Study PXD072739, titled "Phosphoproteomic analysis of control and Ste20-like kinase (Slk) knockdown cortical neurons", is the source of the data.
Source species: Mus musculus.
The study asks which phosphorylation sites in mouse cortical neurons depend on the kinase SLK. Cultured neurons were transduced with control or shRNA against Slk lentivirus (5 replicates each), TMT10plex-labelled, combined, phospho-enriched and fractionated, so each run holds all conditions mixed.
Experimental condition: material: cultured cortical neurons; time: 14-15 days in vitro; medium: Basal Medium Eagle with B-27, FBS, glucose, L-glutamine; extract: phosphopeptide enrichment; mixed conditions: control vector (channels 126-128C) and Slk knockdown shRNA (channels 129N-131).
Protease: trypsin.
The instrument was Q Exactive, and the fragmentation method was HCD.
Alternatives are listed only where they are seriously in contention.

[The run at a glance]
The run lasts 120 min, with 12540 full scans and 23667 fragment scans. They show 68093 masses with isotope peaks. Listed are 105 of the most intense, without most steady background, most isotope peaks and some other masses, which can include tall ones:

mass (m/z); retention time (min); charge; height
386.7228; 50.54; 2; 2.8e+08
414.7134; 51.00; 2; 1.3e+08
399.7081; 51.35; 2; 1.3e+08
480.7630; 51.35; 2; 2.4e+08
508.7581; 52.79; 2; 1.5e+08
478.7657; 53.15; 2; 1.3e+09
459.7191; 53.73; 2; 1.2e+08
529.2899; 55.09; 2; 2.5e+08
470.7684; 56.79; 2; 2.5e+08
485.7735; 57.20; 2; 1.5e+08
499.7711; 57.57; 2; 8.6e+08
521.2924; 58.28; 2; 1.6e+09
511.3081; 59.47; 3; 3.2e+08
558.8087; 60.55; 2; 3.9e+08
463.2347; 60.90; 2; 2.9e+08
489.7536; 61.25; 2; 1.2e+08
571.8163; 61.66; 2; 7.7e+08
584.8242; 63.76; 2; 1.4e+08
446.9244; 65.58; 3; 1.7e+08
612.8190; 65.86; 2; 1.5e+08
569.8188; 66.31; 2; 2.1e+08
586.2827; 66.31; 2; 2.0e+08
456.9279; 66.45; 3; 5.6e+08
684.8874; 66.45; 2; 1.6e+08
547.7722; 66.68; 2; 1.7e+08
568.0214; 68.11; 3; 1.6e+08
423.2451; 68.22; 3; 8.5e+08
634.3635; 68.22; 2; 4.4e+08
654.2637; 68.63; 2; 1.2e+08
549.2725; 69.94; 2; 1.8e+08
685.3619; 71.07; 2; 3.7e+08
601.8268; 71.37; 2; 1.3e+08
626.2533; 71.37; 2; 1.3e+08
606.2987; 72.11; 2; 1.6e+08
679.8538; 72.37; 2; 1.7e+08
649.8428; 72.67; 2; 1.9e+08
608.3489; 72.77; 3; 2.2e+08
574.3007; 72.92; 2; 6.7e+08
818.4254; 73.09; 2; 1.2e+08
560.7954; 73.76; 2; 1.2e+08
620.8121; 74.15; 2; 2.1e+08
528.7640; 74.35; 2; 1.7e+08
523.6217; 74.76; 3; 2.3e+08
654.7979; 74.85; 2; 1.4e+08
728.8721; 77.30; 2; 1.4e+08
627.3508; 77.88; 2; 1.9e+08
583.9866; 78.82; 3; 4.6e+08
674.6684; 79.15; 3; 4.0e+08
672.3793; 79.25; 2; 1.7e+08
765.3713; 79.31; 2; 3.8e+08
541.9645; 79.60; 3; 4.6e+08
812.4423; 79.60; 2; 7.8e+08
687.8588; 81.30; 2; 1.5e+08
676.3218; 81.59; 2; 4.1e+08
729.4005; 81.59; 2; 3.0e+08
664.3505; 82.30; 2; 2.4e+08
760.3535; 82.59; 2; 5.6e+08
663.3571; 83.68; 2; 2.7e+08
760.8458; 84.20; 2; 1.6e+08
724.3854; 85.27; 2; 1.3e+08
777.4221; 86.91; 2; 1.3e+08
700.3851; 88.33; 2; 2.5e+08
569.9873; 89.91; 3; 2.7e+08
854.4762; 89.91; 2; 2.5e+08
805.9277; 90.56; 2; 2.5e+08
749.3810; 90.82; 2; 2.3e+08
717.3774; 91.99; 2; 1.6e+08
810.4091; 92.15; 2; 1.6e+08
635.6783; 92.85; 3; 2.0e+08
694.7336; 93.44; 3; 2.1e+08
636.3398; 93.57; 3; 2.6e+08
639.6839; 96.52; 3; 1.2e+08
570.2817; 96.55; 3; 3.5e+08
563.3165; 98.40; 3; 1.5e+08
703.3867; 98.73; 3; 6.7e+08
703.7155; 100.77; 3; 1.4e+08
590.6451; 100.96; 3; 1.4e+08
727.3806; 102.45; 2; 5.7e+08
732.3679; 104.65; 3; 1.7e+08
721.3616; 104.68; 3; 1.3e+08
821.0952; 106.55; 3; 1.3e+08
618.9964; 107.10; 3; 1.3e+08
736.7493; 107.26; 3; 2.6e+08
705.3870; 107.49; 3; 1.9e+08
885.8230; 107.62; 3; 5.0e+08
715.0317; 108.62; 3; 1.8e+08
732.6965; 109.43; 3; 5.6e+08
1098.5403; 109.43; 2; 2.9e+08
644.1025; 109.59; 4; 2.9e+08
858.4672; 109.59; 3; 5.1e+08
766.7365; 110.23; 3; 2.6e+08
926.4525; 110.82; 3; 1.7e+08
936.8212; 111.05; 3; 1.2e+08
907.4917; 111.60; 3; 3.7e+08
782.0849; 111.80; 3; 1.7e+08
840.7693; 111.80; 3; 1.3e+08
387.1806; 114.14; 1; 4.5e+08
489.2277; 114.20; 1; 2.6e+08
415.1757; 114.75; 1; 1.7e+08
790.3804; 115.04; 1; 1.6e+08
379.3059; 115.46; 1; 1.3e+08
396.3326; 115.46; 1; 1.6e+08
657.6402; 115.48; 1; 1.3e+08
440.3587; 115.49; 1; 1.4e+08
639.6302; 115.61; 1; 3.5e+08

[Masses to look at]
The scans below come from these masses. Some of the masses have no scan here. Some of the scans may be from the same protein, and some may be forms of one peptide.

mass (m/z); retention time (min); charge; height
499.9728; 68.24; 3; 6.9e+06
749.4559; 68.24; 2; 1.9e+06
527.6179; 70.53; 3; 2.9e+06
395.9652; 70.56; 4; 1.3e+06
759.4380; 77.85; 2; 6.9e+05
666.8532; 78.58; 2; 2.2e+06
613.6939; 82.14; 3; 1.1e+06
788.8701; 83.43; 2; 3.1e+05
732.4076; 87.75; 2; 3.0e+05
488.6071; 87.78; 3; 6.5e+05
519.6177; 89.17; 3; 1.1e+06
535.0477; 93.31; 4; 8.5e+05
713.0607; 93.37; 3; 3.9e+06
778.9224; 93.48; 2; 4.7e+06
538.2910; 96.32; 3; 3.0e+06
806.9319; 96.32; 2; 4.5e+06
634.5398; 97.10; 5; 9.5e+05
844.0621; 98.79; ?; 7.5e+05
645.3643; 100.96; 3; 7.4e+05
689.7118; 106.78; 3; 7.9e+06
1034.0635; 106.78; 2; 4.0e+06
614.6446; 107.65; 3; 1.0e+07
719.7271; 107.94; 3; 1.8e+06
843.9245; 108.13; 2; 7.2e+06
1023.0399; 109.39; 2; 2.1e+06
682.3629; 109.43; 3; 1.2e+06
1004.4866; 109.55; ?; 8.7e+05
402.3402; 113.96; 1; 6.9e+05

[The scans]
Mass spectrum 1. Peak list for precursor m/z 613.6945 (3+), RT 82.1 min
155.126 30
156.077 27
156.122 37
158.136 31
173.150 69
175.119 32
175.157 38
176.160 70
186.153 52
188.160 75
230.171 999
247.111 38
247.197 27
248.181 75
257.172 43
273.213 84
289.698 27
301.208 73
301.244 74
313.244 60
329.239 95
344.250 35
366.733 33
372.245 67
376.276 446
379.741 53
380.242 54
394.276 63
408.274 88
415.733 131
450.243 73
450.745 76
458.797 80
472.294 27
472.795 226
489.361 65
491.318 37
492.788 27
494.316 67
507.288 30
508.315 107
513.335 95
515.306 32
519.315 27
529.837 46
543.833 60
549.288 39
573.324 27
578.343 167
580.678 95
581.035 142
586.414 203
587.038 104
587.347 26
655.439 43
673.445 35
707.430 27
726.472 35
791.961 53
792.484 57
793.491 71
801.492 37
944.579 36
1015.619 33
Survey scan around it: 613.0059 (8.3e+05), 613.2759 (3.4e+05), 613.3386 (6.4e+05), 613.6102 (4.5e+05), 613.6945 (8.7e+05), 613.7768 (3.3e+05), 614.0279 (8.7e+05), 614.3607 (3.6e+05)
Proposed peptide: (+229.16)-VK(+229.16)EEAAS(+79.97)PLK(+229.16) [confident]
Protein: Arginine-glutamic acid dipeptide repeats protein (Rere, Q80TZ9)
Annotation:
230.171  cleaved tag
301.244  a1
329.239  b1
376.276  y1
408.274  b3++
472.795  b4++
489.361  y2
508.315  b5++
543.833  b6++
578.343  b7-H3PO4++
581.035  prec-H3PO4+++
586.414  y3
655.439  y4-H3PO4
726.472  y5-H3PO4
944.579  b4
1015.619  b5

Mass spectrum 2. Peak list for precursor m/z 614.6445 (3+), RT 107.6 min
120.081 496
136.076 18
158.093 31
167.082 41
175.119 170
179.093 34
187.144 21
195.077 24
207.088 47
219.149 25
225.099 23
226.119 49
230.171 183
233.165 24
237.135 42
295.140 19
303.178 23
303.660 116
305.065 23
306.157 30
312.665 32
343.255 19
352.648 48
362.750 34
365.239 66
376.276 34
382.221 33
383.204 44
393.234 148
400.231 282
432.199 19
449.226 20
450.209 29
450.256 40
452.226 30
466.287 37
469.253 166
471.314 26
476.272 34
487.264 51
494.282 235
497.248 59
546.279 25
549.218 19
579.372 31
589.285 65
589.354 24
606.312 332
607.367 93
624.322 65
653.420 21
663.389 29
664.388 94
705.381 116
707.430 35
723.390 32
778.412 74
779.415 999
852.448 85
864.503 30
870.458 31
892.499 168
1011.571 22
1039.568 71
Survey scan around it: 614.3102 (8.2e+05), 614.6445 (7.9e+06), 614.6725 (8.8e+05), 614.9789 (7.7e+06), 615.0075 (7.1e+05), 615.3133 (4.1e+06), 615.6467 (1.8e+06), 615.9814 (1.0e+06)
Proposed peptide: (+229.16)-YTIGDIFVHS(+79.97)PQR [confident]
Protein: Signal-induced proliferation-associated 1-like protein 2 (Sipa1l2, Q80TE4)
Annotation:
120.081  Imm-F
136.076  Imm-Y
158.093  y1-NH3
175.119  y1
226.119  internal PQ
230.171  cleaved tag
237.135  internal VH
303.178  y2
303.660  y5-H3PO4++
305.065  internal HS(+79.97)
352.648  y5++
365.239  a1
382.221  y3-H2O
383.204  y3-NH3
393.234  b1
400.231  y3
466.287  a2
469.253  y4-H3PO4
476.272  b2-H2O
494.282  b2
549.218  y4-H2O
579.372  a3
589.354  b3-H2O
606.312  y5-H3PO4
607.367  b3
664.388  b4
705.381  y6-H3PO4
779.415  b5
852.448  y7-H3PO4
864.503  a6
892.499  b6
1011.571  a7
1039.568  b7

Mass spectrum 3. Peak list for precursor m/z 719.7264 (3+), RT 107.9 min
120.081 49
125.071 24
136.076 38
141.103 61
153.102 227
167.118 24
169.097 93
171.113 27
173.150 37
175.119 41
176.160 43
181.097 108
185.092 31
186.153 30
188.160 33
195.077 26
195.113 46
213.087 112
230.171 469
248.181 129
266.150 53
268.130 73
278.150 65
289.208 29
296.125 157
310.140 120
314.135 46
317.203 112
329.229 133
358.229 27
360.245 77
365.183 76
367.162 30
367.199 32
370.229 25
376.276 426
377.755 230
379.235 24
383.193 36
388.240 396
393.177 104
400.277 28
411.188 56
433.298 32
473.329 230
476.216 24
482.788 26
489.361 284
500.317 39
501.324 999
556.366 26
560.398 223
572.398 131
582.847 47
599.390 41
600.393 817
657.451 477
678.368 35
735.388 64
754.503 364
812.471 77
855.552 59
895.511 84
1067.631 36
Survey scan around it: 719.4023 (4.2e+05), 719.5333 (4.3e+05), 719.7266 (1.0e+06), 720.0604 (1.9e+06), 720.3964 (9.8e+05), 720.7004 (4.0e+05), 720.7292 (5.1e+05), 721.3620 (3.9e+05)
Proposed peptide: (+229.16)-SALVPDT(+79.97)PPDTPPALK(+229.16) [confident]
Protein: MAP7 domain-containing protein 1 (Map7d1, A2AJI0)
Annotation:
141.103  internal PA-CO
167.118  internal PP-CO
169.097  internal PA
185.092  internal PD-CO
195.113  internal PP
213.087  internal PD
230.171  cleaved tag
266.150  internal PPA
289.208  a1
296.125  internal PDT-H2O
310.140  internal PPD
314.135  internal PDT
317.203  b1
329.229  y4++
360.245  a2
367.199  internal TPPA
370.229  b2-H2O
376.276  y1
377.755  y5++
379.235  internal PPAL
388.240  b2
411.188  internal PPDT
473.329  a3
489.361  y2
501.324  b3
560.398  y3
572.398  a4
582.847  y9++
600.393  b4
657.451  y4
754.503  y5
812.471  b6
855.552  y6
895.511  b7-H3PO4
1067.631  y8

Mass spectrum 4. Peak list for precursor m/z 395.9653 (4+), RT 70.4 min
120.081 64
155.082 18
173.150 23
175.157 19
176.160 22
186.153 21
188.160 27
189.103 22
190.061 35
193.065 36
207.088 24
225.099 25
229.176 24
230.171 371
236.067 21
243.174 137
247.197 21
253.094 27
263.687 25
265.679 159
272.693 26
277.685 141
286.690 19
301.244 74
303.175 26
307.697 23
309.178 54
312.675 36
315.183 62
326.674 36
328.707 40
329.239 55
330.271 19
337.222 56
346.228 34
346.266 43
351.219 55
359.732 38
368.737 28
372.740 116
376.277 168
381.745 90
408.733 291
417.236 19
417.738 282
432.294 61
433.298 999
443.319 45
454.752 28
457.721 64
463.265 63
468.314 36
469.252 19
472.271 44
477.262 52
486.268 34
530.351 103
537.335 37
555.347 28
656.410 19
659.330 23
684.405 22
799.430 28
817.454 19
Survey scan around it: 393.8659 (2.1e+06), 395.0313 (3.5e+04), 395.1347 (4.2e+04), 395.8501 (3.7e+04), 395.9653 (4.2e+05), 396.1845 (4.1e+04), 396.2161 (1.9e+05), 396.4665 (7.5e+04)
Proposed peptide: (+229.16)-VRS(+79.97)FDHPGK(+229.16) [confident]
Protein: 4'-phosphopantetheine phosphatase (Pank4, Q80YV4)
Annotation:
120.081  Imm-F
155.082  internal PG
225.099  internal DH-CO
230.171  cleaved tag
243.174  b2++
253.094  internal DH
265.679  y3++
277.685  b3-H3PO4++
301.244  a1
326.674  b3++
329.239  b1
351.219  b4-H3PO4++
376.277  y1
408.733  b5-H3PO4++
433.298  y2
457.721  b5++
468.314  b2-NH3
477.262  b6-H3PO4++
530.351  y3

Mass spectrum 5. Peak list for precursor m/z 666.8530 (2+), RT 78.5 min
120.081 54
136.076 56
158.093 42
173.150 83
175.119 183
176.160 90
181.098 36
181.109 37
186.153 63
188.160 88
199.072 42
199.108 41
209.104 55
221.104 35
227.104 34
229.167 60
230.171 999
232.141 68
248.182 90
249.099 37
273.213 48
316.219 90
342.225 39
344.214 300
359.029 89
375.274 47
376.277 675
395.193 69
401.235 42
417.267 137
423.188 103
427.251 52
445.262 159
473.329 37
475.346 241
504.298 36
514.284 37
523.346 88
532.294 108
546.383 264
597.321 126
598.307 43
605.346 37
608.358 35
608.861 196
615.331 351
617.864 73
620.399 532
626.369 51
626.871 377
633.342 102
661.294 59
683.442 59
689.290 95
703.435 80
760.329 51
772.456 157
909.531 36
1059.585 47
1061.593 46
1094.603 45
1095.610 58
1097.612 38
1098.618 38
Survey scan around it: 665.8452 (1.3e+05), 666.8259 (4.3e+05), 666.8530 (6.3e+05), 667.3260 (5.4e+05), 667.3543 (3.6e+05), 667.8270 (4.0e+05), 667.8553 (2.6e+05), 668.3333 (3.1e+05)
Proposed peptide: (+229.16)-NTST(+79.97)PFK(+229.16) [confident]
Protein: Protein C1orf43 homolog (Q8R092)
Annotation:
120.081  Imm-F
230.171  cleaved tag
316.219  a1
344.214  b1
376.277  y1
417.267  a2
427.251  b2-H2O
445.262  b2
504.298  a3
514.284  b3-H2O
523.346  y2
532.294  b3
615.331  b4-H3PO4
617.864  prec-H3PO4++
620.399  y3
703.435  y4-H3PO4

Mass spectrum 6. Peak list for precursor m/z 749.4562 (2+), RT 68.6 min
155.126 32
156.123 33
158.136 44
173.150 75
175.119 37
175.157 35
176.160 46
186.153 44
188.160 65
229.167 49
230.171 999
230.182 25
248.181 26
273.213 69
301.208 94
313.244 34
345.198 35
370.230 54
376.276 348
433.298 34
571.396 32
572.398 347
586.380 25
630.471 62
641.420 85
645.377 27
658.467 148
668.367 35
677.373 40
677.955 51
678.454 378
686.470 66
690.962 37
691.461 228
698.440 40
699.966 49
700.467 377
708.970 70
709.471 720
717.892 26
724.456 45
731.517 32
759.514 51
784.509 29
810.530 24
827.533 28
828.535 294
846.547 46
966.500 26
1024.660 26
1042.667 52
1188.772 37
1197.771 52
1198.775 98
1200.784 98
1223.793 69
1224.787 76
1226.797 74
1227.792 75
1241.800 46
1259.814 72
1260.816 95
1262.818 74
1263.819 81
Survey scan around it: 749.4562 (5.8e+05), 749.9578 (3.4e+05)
Proposed peptide: (+229.16)-AK(+229.16)TS(+79.97)PVK(+229.16) [probable]
Protein: SPATS2-like protein (Spats2l, Q91WJ7)
Annotation:
230.171  cleaved tag
273.213  a1
301.208  b1
376.276  y1
572.398  y3
630.471  a2
641.420  y4-H3PO4
658.467  b2
700.467  prec-H3PO4++
731.517  a3
759.514  b3
828.535  b4-H3PO4
1024.660  b6-H3PO4

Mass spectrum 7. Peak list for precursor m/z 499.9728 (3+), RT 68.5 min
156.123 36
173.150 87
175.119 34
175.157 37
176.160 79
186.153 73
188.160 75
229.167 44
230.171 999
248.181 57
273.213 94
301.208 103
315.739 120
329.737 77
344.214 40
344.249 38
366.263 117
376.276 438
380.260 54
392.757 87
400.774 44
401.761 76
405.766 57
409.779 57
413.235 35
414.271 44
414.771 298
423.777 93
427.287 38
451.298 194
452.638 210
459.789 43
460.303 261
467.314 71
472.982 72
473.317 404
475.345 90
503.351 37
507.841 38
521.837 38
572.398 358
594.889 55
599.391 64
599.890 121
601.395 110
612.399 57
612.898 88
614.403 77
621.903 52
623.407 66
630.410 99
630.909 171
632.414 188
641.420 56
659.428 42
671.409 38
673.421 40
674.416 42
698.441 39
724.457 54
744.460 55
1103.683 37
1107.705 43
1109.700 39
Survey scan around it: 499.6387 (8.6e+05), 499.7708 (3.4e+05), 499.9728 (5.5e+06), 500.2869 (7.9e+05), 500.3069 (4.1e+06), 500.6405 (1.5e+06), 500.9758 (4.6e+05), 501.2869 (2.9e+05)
Same neutral mass as scan 6, at another charge and at about the same time. The peaks in common include scan 6's b1, y1 and y3.
Proposed peptide: (+229.16)-AK(+229.16)TS(+79.97)PVK(+229.16) [probable] / (+229.16)-AK(+229.16)T(+79.97)SPVK(+229.16) [unlikely]
Protein: SPATS2-like protein (Spats2l, Q91WJ7)
Annotation (first sequence):
230.171  cleaved tag
273.213  a1
301.208  b1
329.737  b2++
376.276  y1
380.260  b3++
414.771  b4-H3PO4++
467.314  prec-H3PO4+++
475.345  y2
572.398  y3
641.420  y4-H3PO4

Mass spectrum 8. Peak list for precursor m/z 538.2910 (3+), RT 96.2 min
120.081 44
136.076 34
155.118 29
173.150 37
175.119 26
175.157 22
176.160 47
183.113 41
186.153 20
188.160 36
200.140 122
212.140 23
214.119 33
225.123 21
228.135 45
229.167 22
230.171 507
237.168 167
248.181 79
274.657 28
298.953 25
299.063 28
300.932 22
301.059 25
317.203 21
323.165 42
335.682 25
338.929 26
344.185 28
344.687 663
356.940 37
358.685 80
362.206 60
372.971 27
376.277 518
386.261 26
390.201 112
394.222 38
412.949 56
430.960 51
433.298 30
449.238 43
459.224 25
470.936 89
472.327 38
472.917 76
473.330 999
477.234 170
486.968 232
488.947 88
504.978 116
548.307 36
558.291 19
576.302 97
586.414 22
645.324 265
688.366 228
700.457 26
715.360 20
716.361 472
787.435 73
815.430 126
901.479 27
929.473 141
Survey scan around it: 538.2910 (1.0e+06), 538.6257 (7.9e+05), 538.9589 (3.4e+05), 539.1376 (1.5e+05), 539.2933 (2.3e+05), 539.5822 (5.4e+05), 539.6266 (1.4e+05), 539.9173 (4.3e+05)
Proposed peptide: (+229.16)-C(+57.02)SVS(+79.97)AVNLPK(+229.16) [confident]
Protein: MAP7 domain-containing protein 1 (Map7d1, A2AJI0)
Annotation:
200.140  internal NL-CO
214.119  internal VN
228.135  internal NL
230.171  cleaved tag
237.168  y2++
362.206  a1
376.277  y1
390.201  b1
449.238  a2
459.224  b2-H2O
473.330  y2
477.234  b2
548.307  a3
558.291  b3-H2O
576.302  b3
586.414  y3
645.324  b4-H3PO4
700.457  y4
716.361  b5-H3PO4
815.430  b6-H3PO4
929.473  b7-H3PO4

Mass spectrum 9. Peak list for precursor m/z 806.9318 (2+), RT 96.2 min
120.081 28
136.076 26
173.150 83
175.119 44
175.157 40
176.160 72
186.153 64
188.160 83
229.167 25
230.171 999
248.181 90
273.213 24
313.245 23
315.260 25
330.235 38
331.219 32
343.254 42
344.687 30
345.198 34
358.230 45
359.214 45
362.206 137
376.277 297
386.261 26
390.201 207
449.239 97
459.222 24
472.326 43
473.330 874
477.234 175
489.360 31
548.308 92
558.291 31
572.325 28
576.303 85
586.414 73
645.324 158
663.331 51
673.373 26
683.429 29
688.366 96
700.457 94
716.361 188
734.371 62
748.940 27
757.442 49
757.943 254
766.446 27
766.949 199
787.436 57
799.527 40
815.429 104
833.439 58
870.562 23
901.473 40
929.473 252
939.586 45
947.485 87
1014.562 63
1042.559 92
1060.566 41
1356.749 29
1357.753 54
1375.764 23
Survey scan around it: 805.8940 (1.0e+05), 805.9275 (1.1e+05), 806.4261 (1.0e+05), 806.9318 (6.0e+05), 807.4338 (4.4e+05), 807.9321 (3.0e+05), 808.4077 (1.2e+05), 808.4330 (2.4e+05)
The same neutral mass as scan 8, in a different charge state and at about the same time. Recurring here: that scan's b1, b2, b3, y1, y2, y3 and y4.
Proposed peptide: (+229.16)-C(+57.02)SVS(+79.97)AVNLPK(+229.16) [confident]
Protein: MAP7 domain-containing protein 1 (Map7d1, A2AJI0)
Annotation:
230.171  cleaved tag
362.206  a1
376.277  y1
390.201  b1
449.239  a2
459.222  b2-H2O
473.330  y2
477.234  b2
548.308  a3
558.291  b3-H2O
576.303  b3
586.414  y3
645.324  b4-H3PO4
683.429  y4-NH3
700.457  y4
716.361  b5-H3PO4
757.943  prec-H3PO4++
799.527  y5
815.429  b6-H3PO4
870.562  y6
929.473  b7-H3PO4
939.586  y7-H3PO4
1042.559  b8-H3PO4

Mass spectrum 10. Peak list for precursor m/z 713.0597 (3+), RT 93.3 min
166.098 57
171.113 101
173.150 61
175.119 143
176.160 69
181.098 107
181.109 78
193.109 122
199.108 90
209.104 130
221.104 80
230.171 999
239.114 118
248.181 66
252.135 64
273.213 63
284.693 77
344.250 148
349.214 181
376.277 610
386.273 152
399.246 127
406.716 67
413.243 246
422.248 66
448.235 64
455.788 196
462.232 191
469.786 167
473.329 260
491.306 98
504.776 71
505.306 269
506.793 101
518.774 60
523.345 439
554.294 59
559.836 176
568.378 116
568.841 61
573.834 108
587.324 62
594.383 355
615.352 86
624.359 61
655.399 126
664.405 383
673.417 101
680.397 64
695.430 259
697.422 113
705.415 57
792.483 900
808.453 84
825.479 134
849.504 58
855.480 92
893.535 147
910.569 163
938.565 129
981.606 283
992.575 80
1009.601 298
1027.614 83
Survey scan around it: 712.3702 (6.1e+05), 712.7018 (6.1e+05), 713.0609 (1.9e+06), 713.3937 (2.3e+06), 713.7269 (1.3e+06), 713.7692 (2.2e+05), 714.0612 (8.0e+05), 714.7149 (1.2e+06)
Proposed peptide: (+229.16)-RLS(+79.97)EQLAHTPTAFK(+229.16) [confident]
Protein: Phosphatidylinositol 4-kinase beta (Pi4kb, Q8BKC8)
Annotation:
171.113  internal TP-CO
181.098  internal TP-H2O
181.109  internal AH-CO
199.108  internal TP
209.104  internal AH
221.104  internal HT-H2O
230.171  cleaved tag
239.114  internal HT
284.693  b3-H3PO4++
349.214  b4-H3PO4++
376.277  y1
386.273  b1
413.243  b5-H3PO4++
462.232  b5++
469.786  b6-H3PO4++
505.306  b7-H3PO4++
506.793  y7-H2O++
518.774  b6++
523.345  y2
554.294  b7++
568.378  b3-H3PO4
573.834  b8-H3PO4++
594.383  y3
624.359  b9-H3PO4++
680.397  prec-H3PO4+++
695.430  y4
697.422  b4-H3PO4
792.483  y5
825.479  b5-H3PO4
893.535  y6
938.565  b6-H3PO4
1009.601  b7-H3PO4

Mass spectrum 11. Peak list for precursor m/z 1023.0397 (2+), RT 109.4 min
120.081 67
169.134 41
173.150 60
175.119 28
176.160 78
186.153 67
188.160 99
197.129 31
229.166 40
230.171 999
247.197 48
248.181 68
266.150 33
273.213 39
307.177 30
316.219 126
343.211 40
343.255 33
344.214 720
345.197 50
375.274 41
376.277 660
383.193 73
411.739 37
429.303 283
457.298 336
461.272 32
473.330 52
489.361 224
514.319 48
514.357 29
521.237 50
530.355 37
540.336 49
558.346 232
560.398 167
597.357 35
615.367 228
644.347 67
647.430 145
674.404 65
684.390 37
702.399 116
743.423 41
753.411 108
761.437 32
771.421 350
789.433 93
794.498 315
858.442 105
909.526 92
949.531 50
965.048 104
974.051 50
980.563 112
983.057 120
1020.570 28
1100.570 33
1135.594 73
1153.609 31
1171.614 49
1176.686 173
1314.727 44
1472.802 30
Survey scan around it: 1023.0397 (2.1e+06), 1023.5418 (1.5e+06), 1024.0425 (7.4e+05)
Proposed peptide: (+229.16)-NITGSS(+79.97)PVADFSAIK(+229.16) [confident]
Protein: Epidermal growth factor receptor substrate 15 (Eps15, P42567)
Annotation:
120.081  Imm-F
169.134  internal PV-CO
197.129  internal PV
230.171  cleaved tag
316.219  a1
344.214  b1
376.277  y1
383.193  internal PVAD
429.303  a2
457.298  b2
489.361  y2
530.355  a3
540.336  b3-H2O
558.346  b3
560.398  y3
597.357  b4-H2O
615.367  b4
647.430  y4
674.404  a5
684.390  b5-H2O
702.399  b5
771.421  b6-H3PO4
794.498  y5
909.526  y6
974.051  prec-H3PO4++
980.563  y7
1153.609  b10-H3PO4
1176.686  y9

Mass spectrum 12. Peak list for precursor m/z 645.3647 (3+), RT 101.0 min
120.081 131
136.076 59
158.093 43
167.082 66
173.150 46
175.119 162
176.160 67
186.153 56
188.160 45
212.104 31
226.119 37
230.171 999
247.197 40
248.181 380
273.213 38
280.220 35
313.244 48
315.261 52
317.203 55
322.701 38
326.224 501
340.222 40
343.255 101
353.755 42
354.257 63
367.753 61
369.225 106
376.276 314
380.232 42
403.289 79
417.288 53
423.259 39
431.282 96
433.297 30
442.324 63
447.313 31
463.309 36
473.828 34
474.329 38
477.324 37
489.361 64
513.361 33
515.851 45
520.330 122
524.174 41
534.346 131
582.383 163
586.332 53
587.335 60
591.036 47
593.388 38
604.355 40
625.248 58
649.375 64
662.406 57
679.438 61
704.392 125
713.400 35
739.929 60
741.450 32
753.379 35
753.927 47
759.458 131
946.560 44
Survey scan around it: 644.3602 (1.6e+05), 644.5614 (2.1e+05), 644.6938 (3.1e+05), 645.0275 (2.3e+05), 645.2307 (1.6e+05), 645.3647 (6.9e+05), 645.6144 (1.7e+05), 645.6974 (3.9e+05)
Proposed peptide: (+229.16)-IVAS(+79.97)PPSTLPQGTK(+229.16) [confident]
Protein: Cortactin-binding protein 2 (Cttnbp2, B9EJA2)
Annotation:
230.171  cleaved tag
315.261  a1
322.701  y4-H2O++
343.255  b1
376.276  y1
380.232  y5++
442.324  b2
477.324  y2
513.361  b3
534.346  y3
582.383  b4-H3PO4
662.406  y4
679.438  b5-H3PO4
741.450  y5-H2O
759.458  y5

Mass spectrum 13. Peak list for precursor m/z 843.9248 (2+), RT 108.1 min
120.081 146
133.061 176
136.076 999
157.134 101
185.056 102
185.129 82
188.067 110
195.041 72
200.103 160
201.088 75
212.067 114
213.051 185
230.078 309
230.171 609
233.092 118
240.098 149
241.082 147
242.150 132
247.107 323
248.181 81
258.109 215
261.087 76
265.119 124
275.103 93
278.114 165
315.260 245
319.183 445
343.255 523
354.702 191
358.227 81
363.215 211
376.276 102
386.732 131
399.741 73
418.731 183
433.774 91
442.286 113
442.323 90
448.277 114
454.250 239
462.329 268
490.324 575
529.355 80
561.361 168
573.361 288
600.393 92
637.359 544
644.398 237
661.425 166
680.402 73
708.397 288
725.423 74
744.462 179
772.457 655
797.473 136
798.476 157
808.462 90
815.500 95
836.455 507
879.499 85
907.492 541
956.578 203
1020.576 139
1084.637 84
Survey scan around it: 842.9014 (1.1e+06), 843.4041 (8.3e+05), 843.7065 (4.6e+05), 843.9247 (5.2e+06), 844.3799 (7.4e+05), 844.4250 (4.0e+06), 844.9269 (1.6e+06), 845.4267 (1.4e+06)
Proposed peptide: (+229.16)-LFM(+15.99)AQALQEYNN [confident]
Protein: Eukaryotic translation initiation factor 3 subunit H (Eif3h, Q91WK2)
Annotation:
120.081  Imm-F
133.061  y1
136.076  Imm-Y
157.134  internal AL-CO
185.129  internal AL
200.103  internal AQ
230.078  y2-NH3
230.171  cleaved tag
240.098  internal QE-H2O
242.150  internal LQ
247.107  y2
258.109  internal QE
278.114  internal YN
315.260  a1
343.255  b1
462.329  a2
490.324  b2
573.361  b3-CH4SO
637.359  b3
644.398  b4-CH4SO
680.402  a4
708.397  b4
772.457  b5-CH4SO
808.462  a5
836.455  b5
879.499  a6
907.492  b6
956.578  b7-CH4SO
1020.576  b7
1084.637  b8-CH4SO

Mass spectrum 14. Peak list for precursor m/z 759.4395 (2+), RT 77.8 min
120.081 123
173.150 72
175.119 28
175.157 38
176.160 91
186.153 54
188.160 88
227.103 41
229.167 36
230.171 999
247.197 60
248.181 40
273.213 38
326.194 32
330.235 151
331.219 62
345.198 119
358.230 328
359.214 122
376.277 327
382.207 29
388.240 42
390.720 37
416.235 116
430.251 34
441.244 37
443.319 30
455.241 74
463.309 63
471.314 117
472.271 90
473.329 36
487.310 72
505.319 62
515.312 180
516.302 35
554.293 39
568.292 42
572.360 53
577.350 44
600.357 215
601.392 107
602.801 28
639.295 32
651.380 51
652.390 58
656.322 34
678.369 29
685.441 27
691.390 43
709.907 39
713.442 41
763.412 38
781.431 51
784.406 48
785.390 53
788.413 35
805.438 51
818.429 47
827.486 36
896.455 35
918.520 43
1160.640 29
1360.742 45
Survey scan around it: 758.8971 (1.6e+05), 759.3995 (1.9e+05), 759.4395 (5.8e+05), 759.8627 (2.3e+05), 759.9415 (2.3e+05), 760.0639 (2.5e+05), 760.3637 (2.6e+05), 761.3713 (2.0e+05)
Proposed peptide: (+229.16)-QLEINNNSK(+229.16) [confident]
Protein: Cortactin-binding protein 2 (Cttnbp2, B9EJA2)
Annotation:
230.171  cleaved tag
330.235  a1
358.230  b1
376.277  y1
443.319  a2
463.309  y2
471.314  b2
572.360  a3
577.350  y3
600.357  b3
685.441  a4
691.390  y4
713.442  b4
788.413  y5-NH3
805.438  y5
827.486  b5
918.520  y6
1160.640  y8

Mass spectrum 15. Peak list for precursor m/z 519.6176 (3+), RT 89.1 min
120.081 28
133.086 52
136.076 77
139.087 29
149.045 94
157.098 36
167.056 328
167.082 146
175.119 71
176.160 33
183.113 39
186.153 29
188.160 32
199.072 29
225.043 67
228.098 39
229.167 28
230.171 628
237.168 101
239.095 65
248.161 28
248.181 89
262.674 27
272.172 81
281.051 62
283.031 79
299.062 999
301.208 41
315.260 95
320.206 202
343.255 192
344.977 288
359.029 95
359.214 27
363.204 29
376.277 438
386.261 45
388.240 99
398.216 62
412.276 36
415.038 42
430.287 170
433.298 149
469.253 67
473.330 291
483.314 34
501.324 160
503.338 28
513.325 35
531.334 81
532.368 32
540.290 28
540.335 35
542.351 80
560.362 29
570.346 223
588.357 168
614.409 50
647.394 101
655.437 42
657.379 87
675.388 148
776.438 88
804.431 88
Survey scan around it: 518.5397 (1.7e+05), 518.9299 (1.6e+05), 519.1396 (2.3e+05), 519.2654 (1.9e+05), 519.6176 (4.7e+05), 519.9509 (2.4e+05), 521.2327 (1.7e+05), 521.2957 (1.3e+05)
Proposed peptide: (+229.16)-LSTGSELS(+79.97)PK(+229.16) [confident]
Protein: MAP7 domain-containing protein 1 (Map7d1, A2AJI0)
Annotation:
230.171  cleaved tag
237.168  y2++
315.260  a1
343.255  b1
376.277  y1
412.276  b2-H2O
430.287  b2
473.330  y2
503.338  a3
513.325  b3-H2O
531.334  b3
542.351  y3-H3PO4
560.362  a4
570.346  b4-H2O
588.357  b4
647.394  a5
655.437  y4-H3PO4
657.379  b5-H2O
675.388  b5
776.438  a6
804.431  b6

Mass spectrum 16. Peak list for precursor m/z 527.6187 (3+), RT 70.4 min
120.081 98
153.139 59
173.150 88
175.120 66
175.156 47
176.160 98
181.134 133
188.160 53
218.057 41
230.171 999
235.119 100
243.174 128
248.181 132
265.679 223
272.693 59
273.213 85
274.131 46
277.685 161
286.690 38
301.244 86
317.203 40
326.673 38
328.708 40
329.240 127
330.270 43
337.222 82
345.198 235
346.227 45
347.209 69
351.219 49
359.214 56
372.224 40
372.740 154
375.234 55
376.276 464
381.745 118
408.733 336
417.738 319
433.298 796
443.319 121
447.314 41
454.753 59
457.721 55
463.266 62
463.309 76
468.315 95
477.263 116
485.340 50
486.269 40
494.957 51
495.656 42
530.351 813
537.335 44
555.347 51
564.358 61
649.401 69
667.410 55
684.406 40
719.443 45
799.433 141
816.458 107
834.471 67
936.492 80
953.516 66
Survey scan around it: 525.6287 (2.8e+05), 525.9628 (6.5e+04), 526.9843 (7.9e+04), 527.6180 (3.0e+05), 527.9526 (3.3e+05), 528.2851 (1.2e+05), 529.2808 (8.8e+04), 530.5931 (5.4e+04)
Same neutral mass as scan 4, at another charge and at about the same time. The peaks in common include that scan's b1, b2++, b3++, b5++, y1, y2, y3 and y3++.
Proposed peptide: (+229.16)-VRS(+79.97)FDHPGK(+229.16) [confident]
Protein: 4'-phosphopantetheine phosphatase (Pank4, Q80YV4)
Annotation:
120.081  Imm-F
230.171  cleaved tag
235.119  internal HP
243.174  b2++
265.679  y3++
277.685  b3-H3PO4++
301.244  a1
326.673  b3++
329.240  b1
351.219  b4-H3PO4++
376.276  y1
408.733  b5-H3PO4++
433.298  y2
457.721  b5++
468.315  b2-NH3
477.263  b6-H3PO4++
485.340  b2
494.957  prec-H3PO4+++
530.351  y3
649.401  y4-H2O
667.410  y4
816.458  b5-H3PO4
953.516  b6-H3PO4

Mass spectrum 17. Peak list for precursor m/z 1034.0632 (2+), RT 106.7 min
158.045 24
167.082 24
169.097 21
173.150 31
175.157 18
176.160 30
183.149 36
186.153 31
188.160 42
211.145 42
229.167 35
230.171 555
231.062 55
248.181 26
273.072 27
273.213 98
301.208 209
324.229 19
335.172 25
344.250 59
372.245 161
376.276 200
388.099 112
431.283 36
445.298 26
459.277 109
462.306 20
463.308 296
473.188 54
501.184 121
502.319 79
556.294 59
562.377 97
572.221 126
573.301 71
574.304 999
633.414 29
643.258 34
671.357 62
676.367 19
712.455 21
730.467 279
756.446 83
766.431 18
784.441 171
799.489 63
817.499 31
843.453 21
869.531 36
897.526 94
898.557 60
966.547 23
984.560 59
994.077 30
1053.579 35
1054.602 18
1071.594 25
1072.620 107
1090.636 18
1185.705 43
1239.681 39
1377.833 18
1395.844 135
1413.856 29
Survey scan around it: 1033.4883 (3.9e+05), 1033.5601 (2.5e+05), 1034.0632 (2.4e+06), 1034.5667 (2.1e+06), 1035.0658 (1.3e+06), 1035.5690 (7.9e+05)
Proposed peptide: (+229.16)-AASDPLLSSVS(+79.97)PAVSK(+229.16) [confident]
Protein: Transcription factor E3 (Tfe3, Q64092)
Annotation:
169.097  internal PA
183.149  internal PL-CO
211.145  internal PL
230.171  cleaved tag
273.213  a1
301.208  b1
324.229  internal PLL
344.250  a2
372.245  b2
376.276  y1
431.283  a3
445.298  y2-H2O
459.277  b3
463.308  y2
556.294  b4-H2O
562.377  y3
574.304  b4
633.414  y4
671.357  b5
712.455  y5-H2O
730.467  y5
756.446  a6
766.431  b6-H2O
784.441  b6
799.489  y6-H3PO4
869.531  a7
897.526  b7
898.557  y7-H3PO4
966.547  b8-H2O
984.560  b8
1053.579  b9-H2O
1071.594  b9
1072.620  y9-H3PO4
1185.705  y10-H3PO4
1239.681  b11-H3PO4
1395.844  y12-H3PO4

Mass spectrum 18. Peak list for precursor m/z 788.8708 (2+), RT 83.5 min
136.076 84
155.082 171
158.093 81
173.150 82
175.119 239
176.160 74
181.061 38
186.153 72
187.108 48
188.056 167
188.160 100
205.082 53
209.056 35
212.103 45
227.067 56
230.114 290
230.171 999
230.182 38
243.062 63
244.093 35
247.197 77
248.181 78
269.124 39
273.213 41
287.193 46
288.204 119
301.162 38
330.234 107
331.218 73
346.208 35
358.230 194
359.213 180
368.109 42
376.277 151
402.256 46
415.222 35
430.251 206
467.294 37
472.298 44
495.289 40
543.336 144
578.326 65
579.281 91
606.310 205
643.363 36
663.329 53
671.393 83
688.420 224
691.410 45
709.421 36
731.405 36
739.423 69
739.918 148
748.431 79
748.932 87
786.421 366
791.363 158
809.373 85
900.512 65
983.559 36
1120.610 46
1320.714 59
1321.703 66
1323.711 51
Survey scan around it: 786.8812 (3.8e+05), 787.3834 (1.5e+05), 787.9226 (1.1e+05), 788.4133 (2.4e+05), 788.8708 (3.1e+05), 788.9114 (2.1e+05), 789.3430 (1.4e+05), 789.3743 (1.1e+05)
Proposed peptide: none found

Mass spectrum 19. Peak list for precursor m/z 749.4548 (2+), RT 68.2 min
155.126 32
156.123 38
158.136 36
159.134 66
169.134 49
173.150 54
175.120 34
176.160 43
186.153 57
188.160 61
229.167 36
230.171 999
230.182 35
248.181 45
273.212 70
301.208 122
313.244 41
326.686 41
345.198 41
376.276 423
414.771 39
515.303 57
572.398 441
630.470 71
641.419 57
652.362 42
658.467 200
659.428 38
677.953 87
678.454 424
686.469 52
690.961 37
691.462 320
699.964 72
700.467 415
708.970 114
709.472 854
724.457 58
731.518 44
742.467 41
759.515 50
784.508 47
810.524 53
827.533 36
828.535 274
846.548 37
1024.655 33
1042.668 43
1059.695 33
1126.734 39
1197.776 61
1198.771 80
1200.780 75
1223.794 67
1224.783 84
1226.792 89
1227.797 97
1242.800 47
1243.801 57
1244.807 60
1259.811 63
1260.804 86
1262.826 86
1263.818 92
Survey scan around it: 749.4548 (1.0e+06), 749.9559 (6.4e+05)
The same neutral mass as scan 7, at another charge and at about the same time. Shared peaks include scan 7's b1, y1 and y3.
Proposed peptide: (+229.16)-AK(+229.16)TS(+79.97)PVK(+229.16) [confident]
Protein: SPATS2-like protein (Spats2l, Q91WJ7)
Annotation:
230.171  cleaved tag
273.212  a1
301.208  b1
376.276  y1
414.771  b4-H3PO4++
572.398  y3
630.470  a2
641.419  y4-H3PO4
658.467  b2
700.467  prec-H3PO4++
731.518  a3
742.467  y5-H3PO4
759.515  b3
828.535  b4-H3PO4
1024.655  b6-H3PO4

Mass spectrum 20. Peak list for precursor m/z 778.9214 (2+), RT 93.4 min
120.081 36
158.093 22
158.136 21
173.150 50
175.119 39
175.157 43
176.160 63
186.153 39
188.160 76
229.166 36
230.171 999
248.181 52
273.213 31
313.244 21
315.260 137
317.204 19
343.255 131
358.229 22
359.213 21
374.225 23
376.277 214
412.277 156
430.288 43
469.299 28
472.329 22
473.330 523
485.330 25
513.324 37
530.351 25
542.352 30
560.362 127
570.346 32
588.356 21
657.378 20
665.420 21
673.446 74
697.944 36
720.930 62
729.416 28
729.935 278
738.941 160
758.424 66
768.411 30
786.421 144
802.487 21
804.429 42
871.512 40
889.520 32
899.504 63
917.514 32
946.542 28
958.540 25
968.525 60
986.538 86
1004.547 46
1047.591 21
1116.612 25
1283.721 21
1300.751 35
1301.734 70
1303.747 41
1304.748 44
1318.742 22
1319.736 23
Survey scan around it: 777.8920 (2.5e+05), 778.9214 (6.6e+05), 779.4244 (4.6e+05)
The same neutral mass as scan 15, at another charge, but 4 min later. A modification may sit on another residue here, which would move the fragments between the two sites. The peaks in common include scan 15's b1, y1 and y2.
Proposed peptide: (+229.16)-LS(+79.97)TGSELSPK(+229.16) [likely] / (+229.16)-LST(+79.97)GSELSPK(+229.16) [unlikely]
Protein: MAP7 domain-containing protein 1 (Map7d1, A2AJI0)
Annotation (first sequence):
230.171  cleaved tag
315.260  a1
343.255  b1
376.277  y1
412.277  b2-H3PO4
473.330  y2
513.324  b3-H3PO4
542.352  y3-H2O
560.362  y3
570.346  b4-H3PO4
657.378  b5-H3PO4
673.446  y4
729.935  prec-H3PO4++
786.421  b6-H3PO4
802.487  y5
871.512  y6-H2O
889.520  y6
899.504  b7-H3PO4
946.542  y7
986.538  b8-H3PO4
1047.591  y8
1116.612  y9-H3PO4

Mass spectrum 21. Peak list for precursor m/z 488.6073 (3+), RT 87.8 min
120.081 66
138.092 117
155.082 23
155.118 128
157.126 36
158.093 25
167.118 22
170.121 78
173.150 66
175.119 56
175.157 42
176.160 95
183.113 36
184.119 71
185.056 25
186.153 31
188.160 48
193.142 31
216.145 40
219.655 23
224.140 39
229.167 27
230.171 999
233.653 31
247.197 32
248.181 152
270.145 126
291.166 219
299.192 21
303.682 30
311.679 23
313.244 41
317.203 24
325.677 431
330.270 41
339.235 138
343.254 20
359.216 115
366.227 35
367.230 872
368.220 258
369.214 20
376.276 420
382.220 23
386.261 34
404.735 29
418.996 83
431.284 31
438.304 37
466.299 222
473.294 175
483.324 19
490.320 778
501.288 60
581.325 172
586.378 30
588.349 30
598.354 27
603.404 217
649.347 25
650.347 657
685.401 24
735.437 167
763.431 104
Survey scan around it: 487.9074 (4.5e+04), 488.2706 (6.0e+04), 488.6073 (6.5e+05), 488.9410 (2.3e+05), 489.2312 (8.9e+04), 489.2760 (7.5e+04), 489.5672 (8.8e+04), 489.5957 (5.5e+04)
Proposed peptide: (+229.16)-HVDS(+79.97)IINK(+229.16) [probable]
Protein: MAP7 domain-containing protein 1 (Map7d1, A2AJI0)
Annotation:
184.119  b1++
230.171  cleaved tag
233.653  b2++
291.166  b3++
325.677  b4-H3PO4++
339.235  a1
367.230  b1
376.276  y1
382.220  b5-H3PO4++
438.304  a2
466.299  b2
473.294  y2-NH3
490.320  y2
581.325  b3
586.378  y3-NH3
603.404  y3
650.347  b4-H3PO4
763.431  b5-H3PO4

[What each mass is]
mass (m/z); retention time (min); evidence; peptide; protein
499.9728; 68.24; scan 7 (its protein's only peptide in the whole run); (+229.16)-AK(+229.16)TS(+79.97)PVK(+229.16) (site uncertain); Spats2l (rests on one peptide)
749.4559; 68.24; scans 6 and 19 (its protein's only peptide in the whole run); (+229.16)-AK(+229.16)TS(+79.97)PVK(+229.16); Spats2l (rests on one peptide)
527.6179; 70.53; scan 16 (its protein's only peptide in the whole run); (+229.16)-VRS(+79.97)FDHPGK(+229.16); Pank4 (rests on one peptide)
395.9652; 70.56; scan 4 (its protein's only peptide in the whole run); (+229.16)-VRS(+79.97)FDHPGK(+229.16); Pank4 (rests on one peptide)
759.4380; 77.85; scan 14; (+229.16)-QLEINNNSK(+229.16); Cttnbp2
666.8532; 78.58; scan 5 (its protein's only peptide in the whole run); (+229.16)-NTST(+79.97)PFK(+229.16); Protein C1orf43 homolog (Q8R092) (rests on one peptide)
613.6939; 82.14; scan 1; (+229.16)-VK(+229.16)EEAAS(+79.97)PLK(+229.16); Rere
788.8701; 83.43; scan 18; not assigned; -
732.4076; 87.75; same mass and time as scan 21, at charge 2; (+229.16)-HVDS(+79.97)IINK(+229.16); Map7d1
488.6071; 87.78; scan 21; (+229.16)-HVDS(+79.97)IINK(+229.16); Map7d1
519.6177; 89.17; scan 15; (+229.16)-LSTGSELS(+79.97)PK(+229.16); Map7d1
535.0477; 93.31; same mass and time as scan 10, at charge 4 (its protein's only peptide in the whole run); (+229.16)-RLS(+79.97)EQLAHTPTAFK(+229.16); Pi4kb (rests on one peptide)
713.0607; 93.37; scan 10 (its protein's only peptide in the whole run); (+229.16)-RLS(+79.97)EQLAHTPTAFK(+229.16); Pi4kb (rests on one peptide)
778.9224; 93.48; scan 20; (+229.16)-LS(+79.97)TGSELSPK(+229.16) (site uncertain); Map7d1
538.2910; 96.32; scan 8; (+229.16)-C(+57.02)SVS(+79.97)AVNLPK(+229.16); Map7d1
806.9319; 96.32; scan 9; (+229.16)-C(+57.02)SVS(+79.97)AVNLPK(+229.16); Map7d1
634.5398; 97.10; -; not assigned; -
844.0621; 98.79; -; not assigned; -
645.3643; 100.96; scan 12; (+229.16)-IVAS(+79.97)PPSTLPQGTK(+229.16); Cttnbp2
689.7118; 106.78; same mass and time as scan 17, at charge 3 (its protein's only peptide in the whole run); (+229.16)-AASDPLLSSVS(+79.97)PAVSK(+229.16); Tfe3 (rests on one peptide)
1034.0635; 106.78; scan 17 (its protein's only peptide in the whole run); (+229.16)-AASDPLLSSVS(+79.97)PAVSK(+229.16); Tfe3 (rests on one peptide)
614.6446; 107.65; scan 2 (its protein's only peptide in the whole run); (+229.16)-YTIGDIFVHS(+79.97)PQR; Sipa1l2 (rests on one peptide)
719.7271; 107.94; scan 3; (+229.16)-SALVPDT(+79.97)PPDTPPALK(+229.16); Map7d1
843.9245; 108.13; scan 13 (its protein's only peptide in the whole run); (+229.16)-LFM(+15.99)AQALQEYNN; Eif3h (rests on one peptide)
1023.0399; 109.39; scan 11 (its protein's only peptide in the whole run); (+229.16)-NITGSS(+79.97)PVADFSAIK(+229.16); Eps15 (rests on one peptide)
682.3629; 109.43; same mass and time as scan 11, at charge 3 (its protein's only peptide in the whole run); (+229.16)-NITGSS(+79.97)PVADFSAIK(+229.16); Eps15 (rests on one peptide)
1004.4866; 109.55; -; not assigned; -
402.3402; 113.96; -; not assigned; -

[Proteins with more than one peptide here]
- Scans 3, 8, 9, 15, 20 and 21: 4 peptides of MAP7 domain-containing protein 1 (Map7d1, A2AJI0). These scans cover residues 43-58, 253-270 and 453-462 of its 846 residues.
- Scans 12 and 14: 2 peptides of Cortactin-binding protein 2 (Cttnbp2, B9EJA2). These scans cover residues 573-586 and 1623-1631 of its 1648 residues.